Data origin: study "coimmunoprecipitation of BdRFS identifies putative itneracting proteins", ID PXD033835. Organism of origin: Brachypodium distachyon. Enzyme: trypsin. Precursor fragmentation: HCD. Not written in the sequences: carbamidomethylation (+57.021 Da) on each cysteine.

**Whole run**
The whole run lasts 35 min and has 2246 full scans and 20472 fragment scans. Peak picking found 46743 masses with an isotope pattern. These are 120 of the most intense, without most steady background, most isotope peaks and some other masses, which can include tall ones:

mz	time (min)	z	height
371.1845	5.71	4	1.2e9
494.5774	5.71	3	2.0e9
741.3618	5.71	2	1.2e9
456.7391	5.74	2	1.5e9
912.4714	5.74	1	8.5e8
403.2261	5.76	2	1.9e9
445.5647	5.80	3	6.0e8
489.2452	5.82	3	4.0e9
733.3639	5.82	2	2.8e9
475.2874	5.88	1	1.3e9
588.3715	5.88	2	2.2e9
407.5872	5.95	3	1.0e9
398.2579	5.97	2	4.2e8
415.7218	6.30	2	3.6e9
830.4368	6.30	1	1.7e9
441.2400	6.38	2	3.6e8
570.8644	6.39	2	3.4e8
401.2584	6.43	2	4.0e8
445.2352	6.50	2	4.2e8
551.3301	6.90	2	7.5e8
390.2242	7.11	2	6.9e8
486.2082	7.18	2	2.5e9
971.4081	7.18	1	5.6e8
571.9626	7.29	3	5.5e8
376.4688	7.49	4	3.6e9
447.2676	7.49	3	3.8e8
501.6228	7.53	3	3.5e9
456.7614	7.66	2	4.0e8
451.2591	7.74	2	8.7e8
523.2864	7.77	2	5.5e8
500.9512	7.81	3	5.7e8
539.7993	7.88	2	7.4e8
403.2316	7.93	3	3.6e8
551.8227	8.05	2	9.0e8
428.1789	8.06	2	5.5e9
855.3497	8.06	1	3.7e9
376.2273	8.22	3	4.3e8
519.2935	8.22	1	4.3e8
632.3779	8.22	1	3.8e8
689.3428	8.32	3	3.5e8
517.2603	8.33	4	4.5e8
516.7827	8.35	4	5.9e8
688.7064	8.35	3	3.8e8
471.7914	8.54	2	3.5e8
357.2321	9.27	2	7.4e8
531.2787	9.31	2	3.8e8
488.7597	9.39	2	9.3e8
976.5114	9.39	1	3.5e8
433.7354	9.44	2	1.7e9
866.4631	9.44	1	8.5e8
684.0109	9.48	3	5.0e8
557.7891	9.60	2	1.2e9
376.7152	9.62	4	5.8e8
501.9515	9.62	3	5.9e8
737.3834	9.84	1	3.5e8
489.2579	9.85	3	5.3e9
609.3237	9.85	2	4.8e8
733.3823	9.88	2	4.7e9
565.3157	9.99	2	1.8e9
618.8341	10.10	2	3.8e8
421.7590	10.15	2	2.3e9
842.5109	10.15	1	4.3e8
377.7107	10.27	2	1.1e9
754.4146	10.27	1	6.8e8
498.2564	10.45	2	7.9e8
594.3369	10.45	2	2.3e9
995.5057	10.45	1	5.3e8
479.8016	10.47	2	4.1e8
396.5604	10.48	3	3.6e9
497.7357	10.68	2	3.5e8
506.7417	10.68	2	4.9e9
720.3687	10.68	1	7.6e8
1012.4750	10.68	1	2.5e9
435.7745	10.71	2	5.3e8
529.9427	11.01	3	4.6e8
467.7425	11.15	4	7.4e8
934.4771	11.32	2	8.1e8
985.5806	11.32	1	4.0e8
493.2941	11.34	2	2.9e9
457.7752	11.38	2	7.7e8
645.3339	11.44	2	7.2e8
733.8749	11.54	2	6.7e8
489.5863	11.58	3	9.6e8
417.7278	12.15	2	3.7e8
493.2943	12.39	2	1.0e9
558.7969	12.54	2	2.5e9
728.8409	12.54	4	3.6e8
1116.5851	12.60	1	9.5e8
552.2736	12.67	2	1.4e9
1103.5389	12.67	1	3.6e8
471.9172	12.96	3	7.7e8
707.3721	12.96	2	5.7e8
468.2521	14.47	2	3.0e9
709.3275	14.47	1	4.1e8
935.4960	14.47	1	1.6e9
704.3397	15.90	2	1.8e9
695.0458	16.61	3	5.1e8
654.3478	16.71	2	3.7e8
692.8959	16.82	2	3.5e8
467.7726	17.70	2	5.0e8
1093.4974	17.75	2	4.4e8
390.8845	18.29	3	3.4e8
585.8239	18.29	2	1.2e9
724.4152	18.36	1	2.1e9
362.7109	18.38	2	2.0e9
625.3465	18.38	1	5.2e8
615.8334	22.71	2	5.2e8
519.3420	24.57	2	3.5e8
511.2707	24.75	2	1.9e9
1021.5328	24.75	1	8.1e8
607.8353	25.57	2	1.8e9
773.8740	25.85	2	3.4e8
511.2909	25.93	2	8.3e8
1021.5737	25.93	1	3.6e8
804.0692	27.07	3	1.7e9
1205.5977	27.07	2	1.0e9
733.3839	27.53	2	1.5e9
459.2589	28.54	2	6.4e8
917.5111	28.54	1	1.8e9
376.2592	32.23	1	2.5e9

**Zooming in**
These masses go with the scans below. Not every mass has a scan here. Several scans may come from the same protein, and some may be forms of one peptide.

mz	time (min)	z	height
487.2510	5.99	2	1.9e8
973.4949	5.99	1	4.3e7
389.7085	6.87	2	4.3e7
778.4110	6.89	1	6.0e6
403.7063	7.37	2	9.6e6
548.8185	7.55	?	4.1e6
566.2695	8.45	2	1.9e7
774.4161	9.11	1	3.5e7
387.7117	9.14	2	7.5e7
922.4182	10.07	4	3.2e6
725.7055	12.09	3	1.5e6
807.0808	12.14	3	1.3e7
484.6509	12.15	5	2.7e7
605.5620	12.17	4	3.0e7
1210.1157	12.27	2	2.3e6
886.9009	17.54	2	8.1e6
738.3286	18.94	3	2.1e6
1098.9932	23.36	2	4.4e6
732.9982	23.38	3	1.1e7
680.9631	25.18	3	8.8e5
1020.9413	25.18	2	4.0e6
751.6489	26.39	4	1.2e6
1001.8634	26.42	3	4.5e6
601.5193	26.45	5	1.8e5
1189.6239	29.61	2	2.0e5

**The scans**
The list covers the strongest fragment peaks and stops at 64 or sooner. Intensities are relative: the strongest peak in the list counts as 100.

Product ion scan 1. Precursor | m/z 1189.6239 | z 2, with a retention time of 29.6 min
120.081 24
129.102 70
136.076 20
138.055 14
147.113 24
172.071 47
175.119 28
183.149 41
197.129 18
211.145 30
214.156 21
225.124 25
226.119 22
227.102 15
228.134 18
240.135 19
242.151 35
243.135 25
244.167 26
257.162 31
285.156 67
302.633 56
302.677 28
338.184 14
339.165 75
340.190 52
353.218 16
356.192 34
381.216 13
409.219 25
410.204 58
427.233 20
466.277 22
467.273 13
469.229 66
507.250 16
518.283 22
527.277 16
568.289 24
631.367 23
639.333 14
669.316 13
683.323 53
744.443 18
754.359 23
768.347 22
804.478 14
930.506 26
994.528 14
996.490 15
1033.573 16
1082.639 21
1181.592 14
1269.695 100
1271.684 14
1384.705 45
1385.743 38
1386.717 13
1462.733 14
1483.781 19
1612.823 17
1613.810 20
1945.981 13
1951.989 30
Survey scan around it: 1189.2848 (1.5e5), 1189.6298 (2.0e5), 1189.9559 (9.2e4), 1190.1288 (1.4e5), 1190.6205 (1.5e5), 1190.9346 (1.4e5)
Annotated peaks: 129.102 y1-H2O | 147.113 y1 | 214.156 a2 | 225.124 b2-NH3 | 242.151 b2 | 338.184 b3-H2O | 339.165 b3-NH3 | 356.192 b3 | 409.219 b4-H2O | 410.204 b4-NH3 | 427.233 b4 | 469.229 PLEE internal | 507.250 b5-NH3 | 518.283 y4 | 631.367 y5 | 639.333 PEIADI internal | 683.323 PLEEVD internal | 744.443 y6 | 930.506 y8 | 994.528 b9 | 1269.695 y11 | 1384.705 y12 | 1483.781 y13 | 1612.823 y14 | 1951.989 y17
Best hit: QLNAPLEEVDPEIADIIELEK
Confidence: 99%
Protein: Serine hydroxymethyltransferase (LOC100843106, I1GNI8)

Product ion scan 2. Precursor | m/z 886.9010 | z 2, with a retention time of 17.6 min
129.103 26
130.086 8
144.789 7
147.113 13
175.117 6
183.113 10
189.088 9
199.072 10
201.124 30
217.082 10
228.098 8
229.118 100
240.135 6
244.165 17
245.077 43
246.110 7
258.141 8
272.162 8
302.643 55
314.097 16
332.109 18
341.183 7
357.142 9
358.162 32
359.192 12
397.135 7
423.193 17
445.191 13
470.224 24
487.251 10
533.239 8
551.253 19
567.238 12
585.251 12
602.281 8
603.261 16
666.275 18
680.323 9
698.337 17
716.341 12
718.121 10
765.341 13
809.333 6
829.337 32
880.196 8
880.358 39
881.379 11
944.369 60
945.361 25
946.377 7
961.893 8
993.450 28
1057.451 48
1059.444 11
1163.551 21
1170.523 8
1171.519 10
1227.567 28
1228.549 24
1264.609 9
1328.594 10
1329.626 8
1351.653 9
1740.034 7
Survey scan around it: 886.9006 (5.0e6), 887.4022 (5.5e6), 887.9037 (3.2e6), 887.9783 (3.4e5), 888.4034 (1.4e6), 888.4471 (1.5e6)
Annotated peaks: 129.103 y1-H2O | 130.086 y1-NH3 | 147.113 y1 | 189.088 ST internal | 199.072 ES-H2O internal | 201.124 a2 | 217.082 ES internal | 228.098 STG-H2O internal | 229.118 b2 | 245.077 DE internal | 246.110 STG internal | 258.141 y2-H2O | 272.162 TGL internal | 314.097 DES-H2O internal | 332.109 DES internal | 358.162 b3 | 359.192 y3-CH4SO | 423.193 y3 | 445.191 b4 | 487.251 y4-CH4SO | 533.239 y4-H2O | 551.253 y4 | 585.251 b6-H2O | 602.281 y5-CH4SO | 603.261 b6 | 666.275 y5 | 698.337 b7-H2O | 716.341 b7 | 765.341 y6-CH4SO | 829.337 y6 | 944.369 y7 | 993.450 y8-CH4SO | 1057.451 y8 | 1163.551 y10-CH4SO | 1170.523 y9 | 1171.519 y9 13C | 1227.567 y10 | 1264.609 y11-CH4SO | 1328.594 y11
Best hit: LDESTGLIDYDQM(+15.99)EK
Confidence: 99%
Protein: Serine hydroxymethyltransferase (LOC100843106, I1GNI8)

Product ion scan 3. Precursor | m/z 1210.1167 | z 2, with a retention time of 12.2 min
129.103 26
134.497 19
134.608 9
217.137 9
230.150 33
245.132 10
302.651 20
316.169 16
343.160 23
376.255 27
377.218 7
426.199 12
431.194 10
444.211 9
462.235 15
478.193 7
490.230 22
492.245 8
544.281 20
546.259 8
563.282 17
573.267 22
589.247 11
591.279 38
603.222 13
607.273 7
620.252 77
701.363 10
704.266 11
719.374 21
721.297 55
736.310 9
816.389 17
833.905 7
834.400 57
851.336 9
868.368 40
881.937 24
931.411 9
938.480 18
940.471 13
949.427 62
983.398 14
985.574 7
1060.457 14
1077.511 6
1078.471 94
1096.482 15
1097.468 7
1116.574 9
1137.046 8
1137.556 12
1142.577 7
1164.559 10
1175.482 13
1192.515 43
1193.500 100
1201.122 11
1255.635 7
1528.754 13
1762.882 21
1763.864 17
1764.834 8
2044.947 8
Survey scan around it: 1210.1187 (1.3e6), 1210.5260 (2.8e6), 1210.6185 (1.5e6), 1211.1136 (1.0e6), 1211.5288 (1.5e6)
Annotated peaks: 129.103 y1-H2O | 217.137 a2 | 245.132 b2 | 316.169 b3 | 376.255 y3 | 544.281 b5 | 881.937 y16^2 | 938.480 y17^2 | 940.471 y8 | 1142.577 b11 | 1164.559 y10 | 1201.122 prec-H2O^2 | 1528.754 y14 | 1762.882 y16
Best hit: IMALDLPHGGHLSHGYQTDTKK
Confidence: 90%
Protein: Serine hydroxymethyltransferase (LOC100843106, I1GNI8)

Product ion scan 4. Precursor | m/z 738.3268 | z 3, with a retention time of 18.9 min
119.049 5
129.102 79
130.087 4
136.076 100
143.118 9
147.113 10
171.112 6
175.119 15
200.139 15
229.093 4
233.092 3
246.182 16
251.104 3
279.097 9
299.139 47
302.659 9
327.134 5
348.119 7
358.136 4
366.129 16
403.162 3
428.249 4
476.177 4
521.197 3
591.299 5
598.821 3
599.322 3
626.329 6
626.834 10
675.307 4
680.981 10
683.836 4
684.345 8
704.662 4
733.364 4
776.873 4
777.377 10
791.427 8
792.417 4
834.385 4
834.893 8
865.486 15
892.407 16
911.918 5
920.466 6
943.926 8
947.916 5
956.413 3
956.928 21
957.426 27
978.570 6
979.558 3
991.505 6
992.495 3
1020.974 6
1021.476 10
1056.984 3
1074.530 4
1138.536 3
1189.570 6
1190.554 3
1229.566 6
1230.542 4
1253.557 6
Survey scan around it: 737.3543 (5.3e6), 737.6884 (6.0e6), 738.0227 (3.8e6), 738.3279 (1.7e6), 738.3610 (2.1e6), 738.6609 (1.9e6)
Annotated peaks: 136.076 imm. Y | 175.119 y1 | 229.093 GGN internal | 299.139 a2 | 327.134 b2 | 358.136 GGNE internal | 591.299 y4 | 675.307 y11-NH3^2 | 683.836 y11^2 | 791.427 y6 | 920.466 y7 | 943.926 y16^2 | 991.505 y8 | 1138.536 y9 | 1189.570 y10-CH4SO | 1253.557 y10
Best hit: YYGGNEYIDM(+15.99)AESLCQKR
Confidence: 99%
Protein: Serine hydroxymethyltransferase (LOC100843106, I1GNI8)

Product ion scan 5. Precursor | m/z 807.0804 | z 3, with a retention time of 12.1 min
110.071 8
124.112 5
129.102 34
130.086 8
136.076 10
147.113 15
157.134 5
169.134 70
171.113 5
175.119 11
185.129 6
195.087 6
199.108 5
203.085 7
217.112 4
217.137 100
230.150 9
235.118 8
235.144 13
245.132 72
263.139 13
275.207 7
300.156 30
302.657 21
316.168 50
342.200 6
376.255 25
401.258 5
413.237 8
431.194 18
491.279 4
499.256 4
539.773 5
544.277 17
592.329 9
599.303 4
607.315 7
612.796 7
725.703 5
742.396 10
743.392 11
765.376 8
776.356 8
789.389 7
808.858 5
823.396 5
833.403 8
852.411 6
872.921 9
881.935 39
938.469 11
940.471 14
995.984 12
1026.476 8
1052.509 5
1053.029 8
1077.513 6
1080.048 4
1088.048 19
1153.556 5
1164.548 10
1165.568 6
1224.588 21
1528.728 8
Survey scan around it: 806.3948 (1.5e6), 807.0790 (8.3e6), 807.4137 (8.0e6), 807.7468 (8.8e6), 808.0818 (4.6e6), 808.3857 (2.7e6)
Same neutral mass as scan 3, in a different charge state and at about the same time. Shared peaks include that scan's b3, b5, y3, y8, y10, y14, y16^2 and y17^2.
Annotated peaks: 110.071 imm. H | 129.102 y1-H2O | 130.086 y1-NH3 | 136.076 imm. Y | 147.113 y1 | 157.134 AL-CO internal | 185.129 AL internal | 195.087 HG internal | 203.085 MA internal | 217.137 a2 | 230.150 TK internal | 235.118 PH internal | 245.132 b2 | 275.207 y2 | 300.156 ALD internal | 316.168 b3 | 342.200 LDL internal | 376.255 y3 | 413.237 ALDL internal | 431.194 MALD internal | 491.279 y4 | 544.277 b5 | 592.329 y5 | 599.303 PHGGHL internal | 725.703 y20^3 | 833.403 y15^2 | 872.921 y16-H2O^2 | 881.935 y16^2 | 938.469 y17^2 | 940.471 y8 | 995.984 y18^2 | 1077.513 y9 | 1088.048 y20^2 | 1153.556 y21^2 | 1164.548 y10 | 1528.728 y14
Best hit: IMALDLPHGGHLSHGYQTDTKK
Confidence: 99%
Protein: Serine hydroxymethyltransferase (LOC100843106, I1GNI8)

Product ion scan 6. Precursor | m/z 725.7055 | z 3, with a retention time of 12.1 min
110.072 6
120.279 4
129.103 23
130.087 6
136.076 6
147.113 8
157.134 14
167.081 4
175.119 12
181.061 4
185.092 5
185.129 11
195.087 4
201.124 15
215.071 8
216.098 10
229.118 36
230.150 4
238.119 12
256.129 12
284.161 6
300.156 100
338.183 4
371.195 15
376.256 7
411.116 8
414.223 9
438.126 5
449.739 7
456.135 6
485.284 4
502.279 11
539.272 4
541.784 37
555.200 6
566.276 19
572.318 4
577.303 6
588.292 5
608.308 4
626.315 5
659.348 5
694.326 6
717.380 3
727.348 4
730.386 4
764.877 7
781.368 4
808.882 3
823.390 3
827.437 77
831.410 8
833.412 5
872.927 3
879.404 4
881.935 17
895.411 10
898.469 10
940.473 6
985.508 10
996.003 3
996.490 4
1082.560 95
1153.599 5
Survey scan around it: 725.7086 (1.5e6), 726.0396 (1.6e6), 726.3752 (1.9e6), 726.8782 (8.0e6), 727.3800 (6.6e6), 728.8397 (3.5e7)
Relative to scan 3, the neutral mass is about 244.12 Da lighter. Recurring here: that scan's y3, y8 and y16^2. Shifted by that mass: that scan's b5 to 300.156 (b3 here).
Annotated peaks: 110.072 imm. H | 129.103 y1-H2O | 130.087 y1-NH3 | 136.076 imm. Y | 147.113 y1 | 157.134 a2 | 185.129 b2 | 300.156 b3 | 338.183 HLS internal | 376.256 y3 | 539.272 y9^2 | 764.877 y14^2 | 833.412 y15^2 | 872.927 y16-H2O^2 | 881.935 y16^2 | 940.473 y8 | 996.003 y18^2
Best hit: ALDLPHGGHLSHGYQTDTKK
Confidence: 99%
Protein: Serine hydroxymethyltransferase (LOC100843106, I1GNI8)

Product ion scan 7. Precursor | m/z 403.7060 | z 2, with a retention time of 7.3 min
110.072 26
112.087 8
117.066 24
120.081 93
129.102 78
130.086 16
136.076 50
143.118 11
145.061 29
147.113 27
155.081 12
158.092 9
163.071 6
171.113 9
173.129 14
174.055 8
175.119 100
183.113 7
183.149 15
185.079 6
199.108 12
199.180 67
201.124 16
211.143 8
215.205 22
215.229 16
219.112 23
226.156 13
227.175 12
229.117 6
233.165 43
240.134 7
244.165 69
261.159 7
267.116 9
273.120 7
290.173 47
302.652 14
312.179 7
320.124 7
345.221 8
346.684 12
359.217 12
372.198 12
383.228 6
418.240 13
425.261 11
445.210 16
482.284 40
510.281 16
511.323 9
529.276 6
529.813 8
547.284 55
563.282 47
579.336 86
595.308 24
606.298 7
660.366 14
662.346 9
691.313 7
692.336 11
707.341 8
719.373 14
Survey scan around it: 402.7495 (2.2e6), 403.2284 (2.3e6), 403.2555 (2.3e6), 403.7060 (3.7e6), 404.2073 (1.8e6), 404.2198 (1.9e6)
Annotated peaks: 117.066 a2 | 129.102 y1-H2O | 130.086 y1-NH3 | 145.061 b2 | 147.113 y1 | 226.156 y2-H2O | 244.165 y2 | 445.210 y3-NH3 | 563.282 y4 | 662.346 y5 | 719.373 y6
Best hit: SGVTW(+31.99)PK
Confidence: 90%
Protein: Serine hydroxymethyltransferase (LOC100843106, I1GNI8)

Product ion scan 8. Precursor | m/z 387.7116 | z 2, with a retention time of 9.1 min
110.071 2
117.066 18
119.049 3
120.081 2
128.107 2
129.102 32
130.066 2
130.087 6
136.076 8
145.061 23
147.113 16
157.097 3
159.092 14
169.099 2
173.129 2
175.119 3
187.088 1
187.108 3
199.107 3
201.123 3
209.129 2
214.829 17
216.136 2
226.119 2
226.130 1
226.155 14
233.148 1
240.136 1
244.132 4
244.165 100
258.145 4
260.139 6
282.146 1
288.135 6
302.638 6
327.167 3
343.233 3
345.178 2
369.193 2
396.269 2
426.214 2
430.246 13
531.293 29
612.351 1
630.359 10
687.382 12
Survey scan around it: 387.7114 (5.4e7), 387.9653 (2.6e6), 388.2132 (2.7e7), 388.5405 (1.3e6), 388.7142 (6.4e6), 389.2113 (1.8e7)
Against scan 7, the neutral mass is about 31.99 Da lighter. Recurring here: scan 7's b2, y1 and y2. Shifted by that mass: scan 7's y4 to 531.293, y5 to 630.359, y6 to 687.382.
Annotated peaks: 117.066 a2 | 129.102 y1-H2O | 130.087 y1-NH3 | 145.061 b2 | 147.113 y1 | 157.097 GV internal | 159.092 imm. W | 173.129 VT-CO internal | 201.123 VT internal | 216.136 a3 | 226.119 b3-H2O | 226.155 y2-H2O | 240.136 GVT-H2O internal | 244.132 b3 | 244.165 y2 | 258.145 GVT internal | 260.139 TW-CO internal | 288.135 TW internal | 327.167 b4-H2O | 345.178 b4 | 430.246 y3 | 531.293 y4 | 612.351 y5-H2O | 630.359 y5 | 687.382 y6
Best hit: SGVTWPK
Confidence: 99%
Protein: Serine hydroxymethyltransferase (LOC100843106, I1GNI8)

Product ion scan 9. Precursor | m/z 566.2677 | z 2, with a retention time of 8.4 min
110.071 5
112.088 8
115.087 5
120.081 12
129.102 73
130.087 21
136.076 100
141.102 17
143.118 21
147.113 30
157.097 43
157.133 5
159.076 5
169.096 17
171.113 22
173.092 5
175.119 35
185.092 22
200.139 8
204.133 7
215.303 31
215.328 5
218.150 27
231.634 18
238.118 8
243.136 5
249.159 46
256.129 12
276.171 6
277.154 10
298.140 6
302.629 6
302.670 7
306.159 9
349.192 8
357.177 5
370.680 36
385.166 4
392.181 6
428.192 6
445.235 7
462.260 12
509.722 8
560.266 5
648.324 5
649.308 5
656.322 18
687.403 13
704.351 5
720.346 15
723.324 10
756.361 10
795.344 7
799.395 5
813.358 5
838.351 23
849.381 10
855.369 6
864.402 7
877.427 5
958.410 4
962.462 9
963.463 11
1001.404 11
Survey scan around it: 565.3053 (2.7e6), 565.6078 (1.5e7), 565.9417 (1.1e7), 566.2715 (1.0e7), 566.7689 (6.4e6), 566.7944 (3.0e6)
Annotated peaks: 112.088 imm. R-NH3 | 136.076 imm. Y | 175.119 y1 | 249.159 a2 | 277.154 b2 | 306.159 y2 | 370.680 y5^2 | 392.181 b3 | 428.192 y6^2 | 445.235 y3-NH3 | 462.260 y3 | 509.722 y7^2 | 560.266 y4-NH3 | 723.324 y5-NH3 | 838.351 y6-NH3 | 855.369 y6 | 1001.404 y7-NH3
Best hit: LYDYDRMR
Confidence: 90%
Protein: Serine hydroxymethyltransferase (LOC100843106, I1GNI8)

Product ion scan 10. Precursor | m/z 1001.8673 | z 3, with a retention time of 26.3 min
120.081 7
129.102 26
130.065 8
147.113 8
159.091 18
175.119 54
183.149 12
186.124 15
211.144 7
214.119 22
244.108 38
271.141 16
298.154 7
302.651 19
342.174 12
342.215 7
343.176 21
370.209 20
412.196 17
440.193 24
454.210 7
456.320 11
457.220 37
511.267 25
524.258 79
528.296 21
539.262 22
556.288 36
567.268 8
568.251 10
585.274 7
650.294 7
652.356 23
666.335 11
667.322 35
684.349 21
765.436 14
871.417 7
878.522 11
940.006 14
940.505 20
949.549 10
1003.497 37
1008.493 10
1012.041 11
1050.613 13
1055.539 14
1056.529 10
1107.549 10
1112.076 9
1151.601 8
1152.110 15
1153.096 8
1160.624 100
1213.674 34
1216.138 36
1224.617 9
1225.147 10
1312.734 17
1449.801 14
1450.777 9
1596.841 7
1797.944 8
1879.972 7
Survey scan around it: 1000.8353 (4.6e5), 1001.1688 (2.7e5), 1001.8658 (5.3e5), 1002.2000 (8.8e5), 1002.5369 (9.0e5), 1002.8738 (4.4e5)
Annotated peaks: 120.081 imm. F | 159.091 imm. W | 175.119 y1 | 183.149 PL-CO internal | 186.124 VN-CO internal | 211.144 PL internal | 214.119 VN internal | 244.108 b2 | 271.141 GVN internal | 343.176 b3 | 370.209 GVNV internal | 440.193 b4-NH3 | 457.220 b4 | 524.258 y4 | 528.296 a5 | 539.262 b5-NH3 | 556.288 b5 | 567.268 PANFH internal | 652.356 y5 | 666.335 b6-H2O | 667.322 b6-NH3 | 684.349 b6 | 765.436 y6 | 878.522 y7 | 940.006 y16^2 | 940.505 y16^2 13C | 949.549 y8 | 1012.041 y18^2 | 1050.613 y9 | 1055.539 y19^2 | 1107.549 b11-H2O | 1112.076 y20^2 | 1151.601 y21-H2O^2 | 1152.110 y21-NH3^2 | 1160.624 y21^2 | 1213.674 y10 | 1216.138 y22-NH3^2 | 1312.734 y11 | 1449.801 y12 | 1596.841 y13
Best hit: WGVNVQPLSGSPANFHVYTALLKPHDR
Confidence: 90%
Protein: Serine hydroxymethyltransferase (LOC100843106, I1GNI8)

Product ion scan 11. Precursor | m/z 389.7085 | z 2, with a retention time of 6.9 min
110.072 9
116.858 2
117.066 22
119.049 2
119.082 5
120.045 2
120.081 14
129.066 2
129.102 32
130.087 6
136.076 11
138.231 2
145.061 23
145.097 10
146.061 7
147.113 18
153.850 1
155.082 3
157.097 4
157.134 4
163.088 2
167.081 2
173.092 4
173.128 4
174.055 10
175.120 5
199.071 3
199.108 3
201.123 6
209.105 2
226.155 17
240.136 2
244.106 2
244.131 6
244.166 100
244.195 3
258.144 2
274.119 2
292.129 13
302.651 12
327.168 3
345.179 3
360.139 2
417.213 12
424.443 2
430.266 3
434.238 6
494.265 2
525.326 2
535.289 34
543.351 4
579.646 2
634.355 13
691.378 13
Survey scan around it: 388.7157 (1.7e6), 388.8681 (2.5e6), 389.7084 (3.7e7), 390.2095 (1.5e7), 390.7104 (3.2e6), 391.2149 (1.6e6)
Against scan 8, the neutral mass is about 3.99 Da heavier. The peaks in common include that scan's b2, b3, b4, y1 and y2. Shifted by that mass: that scan's y3 to 434.238, y4 to 535.289, y5 to 634.355, y6 to 691.378.
Annotated peaks: 117.066 a2 | 129.102 y1-H2O | 130.087 y1-NH3 | 145.061 b2 | 147.113 y1 | 157.097 GV internal | 173.128 VT-CO internal | 201.123 VT internal | 226.155 y2-H2O | 240.136 GVT-H2O internal | 244.131 b3 | 244.166 y2 | 258.144 GVT internal | 274.119 TW(+3.99)-H2O internal | 292.129 TW(+3.99) internal | 327.168 b4-H2O | 345.179 b4 | 417.213 y3-NH3 | 434.238 y3 | 535.289 y4 | 634.355 y5 | 691.378 y6
Best hit: SGVTW(+3.99)PK
Confidence: 90%
Protein: Serine hydroxymethyltransferase (LOC100843106, I1GNI8)

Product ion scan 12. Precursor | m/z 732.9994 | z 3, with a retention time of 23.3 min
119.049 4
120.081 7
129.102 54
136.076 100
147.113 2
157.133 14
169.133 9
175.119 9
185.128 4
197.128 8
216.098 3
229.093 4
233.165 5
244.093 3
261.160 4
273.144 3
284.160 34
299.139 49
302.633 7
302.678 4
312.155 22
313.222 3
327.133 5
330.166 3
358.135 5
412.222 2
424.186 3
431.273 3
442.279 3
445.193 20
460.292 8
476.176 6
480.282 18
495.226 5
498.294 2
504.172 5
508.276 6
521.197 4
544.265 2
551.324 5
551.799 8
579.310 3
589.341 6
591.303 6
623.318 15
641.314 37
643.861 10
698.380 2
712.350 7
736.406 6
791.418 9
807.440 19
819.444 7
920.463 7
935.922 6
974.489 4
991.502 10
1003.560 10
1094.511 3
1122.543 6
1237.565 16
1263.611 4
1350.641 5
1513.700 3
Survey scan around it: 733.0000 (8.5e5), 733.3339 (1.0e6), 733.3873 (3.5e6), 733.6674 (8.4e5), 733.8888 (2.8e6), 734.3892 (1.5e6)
Relative to scan 4, the neutral mass is about 15.98 Da lighter. Shared peaks include scan 4's b2, y1, y4, y6, y7 and y8. Shifted by that mass, divided by the ion's charge: that scan's y9 to 1122.543, y10 to 1237.565, y16^2 to 935.922.
Annotated peaks: 136.076 imm. Y | 175.119 y1 | 229.093 GGN internal | 299.139 a2 | 312.155 ESL-H2O internal | 327.133 b2 | 330.166 ESL internal | 358.135 GGNE internal | 431.273 y3 | 591.303 y4 | 791.418 y6 | 920.463 y7 | 935.922 y16^2 | 991.502 y8 | 1122.543 y9 | 1237.565 y10 | 1350.641 y11 | 1513.700 y12
Best hit: YYGGNEYIDMAESLCQKR
Confidence: 99%
Protein: Serine hydroxymethyltransferase (LOC100843106, I1GNI8)

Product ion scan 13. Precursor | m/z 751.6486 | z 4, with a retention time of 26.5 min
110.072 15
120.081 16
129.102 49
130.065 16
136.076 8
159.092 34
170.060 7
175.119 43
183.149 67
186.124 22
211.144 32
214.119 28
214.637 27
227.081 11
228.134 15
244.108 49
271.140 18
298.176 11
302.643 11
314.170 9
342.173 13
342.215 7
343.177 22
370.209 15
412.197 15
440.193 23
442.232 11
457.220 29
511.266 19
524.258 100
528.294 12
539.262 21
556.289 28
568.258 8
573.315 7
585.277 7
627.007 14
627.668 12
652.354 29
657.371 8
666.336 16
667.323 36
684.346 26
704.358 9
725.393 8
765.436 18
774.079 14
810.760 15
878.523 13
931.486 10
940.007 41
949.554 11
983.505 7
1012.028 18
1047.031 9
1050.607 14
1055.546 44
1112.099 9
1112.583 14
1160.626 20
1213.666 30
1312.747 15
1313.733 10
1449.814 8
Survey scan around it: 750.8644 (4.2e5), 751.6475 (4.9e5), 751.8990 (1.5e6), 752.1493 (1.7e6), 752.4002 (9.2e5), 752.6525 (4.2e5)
Same neutral mass as scan 10, in a different charge state and at about the same time. The peaks in common include that scan's y9, y10, y11, y16^2, y18^2, y19^2, y20^2 and y21^2.
Annotated peaks: 110.072 imm. H | 120.081 imm. F | 136.076 imm. Y | 159.092 imm. W | 175.119 y1 | 183.149 PL-CO internal | 186.124 VN-CO internal | 211.144 PL internal | 214.119 VN internal | 228.134 VQ internal | 244.108 b2 | 271.140 GVN internal | 298.176 PLS internal | 343.177 b3 | 370.209 GVNV internal | 440.193 b4-NH3 | 442.232 PLSGS internal | 457.220 b4 | 524.258 y4 | 528.294 a5 | 539.262 b5-NH3 | 556.289 b5 | 627.007 y16^3 | 652.354 y5 | 666.336 b6-H2O | 667.323 b6-NH3 | 684.346 b6 | 765.436 y6 | 774.079 y21^3 | 878.523 y7 | 931.486 y16-NH3^2 | 940.007 y16^2 | 949.554 y8 | 1012.028 y18^2 | 1047.031 y19-NH3^2 | 1050.607 y9 | 1055.546 y19^2 | 1112.099 y20^2 | 1160.626 y21^2 | 1213.666 y10 | 1312.747 y11
Best hit: WGVNVQPLSGSPANFHVYTALLKPHDR
Confidence: 99%
Protein: Serine hydroxymethyltransferase (LOC100843106, I1GNI8)

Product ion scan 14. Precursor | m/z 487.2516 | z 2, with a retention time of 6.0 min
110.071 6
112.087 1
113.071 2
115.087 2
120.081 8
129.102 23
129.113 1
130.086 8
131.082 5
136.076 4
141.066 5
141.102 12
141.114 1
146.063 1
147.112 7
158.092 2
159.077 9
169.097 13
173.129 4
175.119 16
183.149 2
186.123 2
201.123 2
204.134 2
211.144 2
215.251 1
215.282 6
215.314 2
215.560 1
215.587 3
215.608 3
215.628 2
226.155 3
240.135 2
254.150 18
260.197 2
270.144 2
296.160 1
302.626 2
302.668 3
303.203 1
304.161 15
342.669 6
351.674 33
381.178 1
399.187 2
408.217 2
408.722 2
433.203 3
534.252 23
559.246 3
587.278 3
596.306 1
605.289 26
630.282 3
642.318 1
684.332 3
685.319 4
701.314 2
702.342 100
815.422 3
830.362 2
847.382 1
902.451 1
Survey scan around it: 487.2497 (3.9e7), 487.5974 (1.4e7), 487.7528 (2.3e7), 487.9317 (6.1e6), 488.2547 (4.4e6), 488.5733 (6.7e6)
Annotated peaks: 112.087 imm. R-NH3 | 129.113 imm. R | 131.082 a2 | 141.066 b2-H2O | 141.102 PA-CO internal | 158.092 y1-NH3 | 159.077 b2 | 169.097 PA internal | 173.129 SL-CO internal | 175.119 y1 | 183.149 LP-CO internal | 201.123 SL internal | 211.144 LP internal | 254.150 b3-H2O | 270.144 PAT internal | 304.161 y2 | 342.669 y6-H2O^2 | 351.674 y6^2 | 399.187 PATE internal | 408.217 y7^2 | 433.203 y3 | 534.252 y4 | 587.278 y5-H2O | 605.289 y5 | 684.332 y6-H2O | 685.319 y6-NH3 | 702.342 y6 | 815.422 y7 | 902.451 y8
Best hit: ASLPATEER
Confidence: 99%
Protein: Serine hydroxymethyltransferase (LOC100843106, I1GNI8)

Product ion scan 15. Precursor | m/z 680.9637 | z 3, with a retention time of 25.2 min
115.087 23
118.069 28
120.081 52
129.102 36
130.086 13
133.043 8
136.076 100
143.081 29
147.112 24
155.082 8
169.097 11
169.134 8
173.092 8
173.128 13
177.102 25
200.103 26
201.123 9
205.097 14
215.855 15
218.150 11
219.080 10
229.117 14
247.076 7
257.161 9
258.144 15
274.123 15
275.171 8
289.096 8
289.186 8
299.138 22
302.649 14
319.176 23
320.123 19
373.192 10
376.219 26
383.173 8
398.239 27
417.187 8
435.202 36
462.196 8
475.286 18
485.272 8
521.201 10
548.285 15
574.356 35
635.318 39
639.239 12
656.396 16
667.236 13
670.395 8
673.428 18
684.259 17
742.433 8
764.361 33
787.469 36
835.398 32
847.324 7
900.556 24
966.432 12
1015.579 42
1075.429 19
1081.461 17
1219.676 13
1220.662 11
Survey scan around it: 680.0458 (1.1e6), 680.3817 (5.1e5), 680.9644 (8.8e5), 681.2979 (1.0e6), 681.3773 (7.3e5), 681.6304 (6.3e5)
Against scan 12, this peptide measures about 156.11 Da lighter. Moved by the same mass: scan 12's y3 to 275.171 (y2 here), y4 to 435.202 (y3 here), y6 to 635.318 (y5 here), y7 to 764.361 (y6 here), y8 to 835.398 (y7 here).
Annotated peaks: 129.102 y1-H2O | 130.086 y1-NH3 | 133.043 imm. C(cam) | 136.076 imm. Y | 147.112 y1 | 257.161 y2-H2O | 258.144 y2-NH3 | 275.171 y2 | 299.138 a2 | 435.202 y3 | 548.285 y4 | 635.318 y5 | 667.236 b6-NH3 | 684.259 b6 | 764.361 y6 | 835.398 y7 | 847.324 b7 | 966.432 y8 | 1075.429 b9 | 1081.461 y9
Best hit: YYGGNEYIDMAESLCQK
Confidence: 99%
Protein: Serine hydroxymethyltransferase (LOC100843106, I1GNI8)
Looks chimeric with: AAGFDLNVVVSAAK, charge 2, m/z 681.38; its peaks: 143.081 b2 | 200.103 b3 | 218.150 y2 | 289.186 y3 | 376.219 y4 | 462.196 b5 | 475.286 y5 | 574.356 y6 | 787.469 y8 | 1015.579 y10

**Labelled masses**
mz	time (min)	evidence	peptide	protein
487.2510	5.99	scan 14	ASLPATEER	Serine hydroxymethyltransferase (I1GNI8)
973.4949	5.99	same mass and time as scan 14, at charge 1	ASLPATEER	Serine hydroxymethyltransferase (I1GNI8)
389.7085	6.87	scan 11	SGVTW(+3.99)PK	Serine hydroxymethyltransferase (I1GNI8)
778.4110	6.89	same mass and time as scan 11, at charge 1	SGVTW(+3.99)PK	Serine hydroxymethyltransferase (I1GNI8)
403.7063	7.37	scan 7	SGVTW(+31.99)PK	Serine hydroxymethyltransferase (I1GNI8)
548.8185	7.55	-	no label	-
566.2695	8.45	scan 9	LYDYDRMR	Serine hydroxymethyltransferase (I1GNI8)
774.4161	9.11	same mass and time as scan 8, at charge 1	SGVTWPK	Serine hydroxymethyltransferase (I1GNI8)
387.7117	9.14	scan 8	SGVTWPK	Serine hydroxymethyltransferase (I1GNI8)
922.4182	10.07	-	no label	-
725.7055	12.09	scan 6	ALDLPHGGHLSHGYQTDTKK	Serine hydroxymethyltransferase (I1GNI8)
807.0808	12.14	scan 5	IMALDLPHGGHLSHGYQTDTKK	Serine hydroxymethyltransferase (I1GNI8)
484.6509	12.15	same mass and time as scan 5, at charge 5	IMALDLPHGGHLSHGYQTDTKK	Serine hydroxymethyltransferase (I1GNI8)
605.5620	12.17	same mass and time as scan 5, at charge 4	IMALDLPHGGHLSHGYQTDTKK	Serine hydroxymethyltransferase (I1GNI8)
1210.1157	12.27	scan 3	IMALDLPHGGHLSHGYQTDTKK	Serine hydroxymethyltransferase (I1GNI8)
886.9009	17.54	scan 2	LDESTGLIDYDQM(+15.99)EK	Serine hydroxymethyltransferase (I1GNI8)
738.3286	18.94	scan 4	YYGGNEYIDM(+15.99)AESLCQKR	Serine hydroxymethyltransferase (I1GNI8)
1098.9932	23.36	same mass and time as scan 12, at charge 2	YYGGNEYIDMAESLCQKR	Serine hydroxymethyltransferase (I1GNI8)
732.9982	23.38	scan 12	YYGGNEYIDMAESLCQKR	Serine hydroxymethyltransferase (I1GNI8)
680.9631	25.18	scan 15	YYGGNEYIDMAESLCQK	Serine hydroxymethyltransferase (I1GNI8)
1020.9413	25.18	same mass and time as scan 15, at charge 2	YYGGNEYIDMAESLCQK	Serine hydroxymethyltransferase (I1GNI8)
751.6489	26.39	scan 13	WGVNVQPLSGSPANFHVYTALLKPHDR	Serine hydroxymethyltransferase (I1GNI8)
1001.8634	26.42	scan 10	WGVNVQPLSGSPANFHVYTALLKPHDR	Serine hydroxymethyltransferase (I1GNI8)
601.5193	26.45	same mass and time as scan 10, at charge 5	WGVNVQPLSGSPANFHVYTALLKPHDR	Serine hydroxymethyltransferase (I1GNI8)
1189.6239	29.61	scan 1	QLNAPLEEVDPEIADIIELEK	Serine hydroxymethyltransferase (I1GNI8)

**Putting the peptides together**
- Scans 1, 2, 3, 4, 5, 6, 7, 8, 9, 10, 11, 12, 13, 14 and 15: 10 peptides of Serine hydroxymethyltransferase (LOC100843106, I1GNI8). These scans cover residues 30-66, 107-124, 136-184, 199-213 and 233-240 of its 514 residues.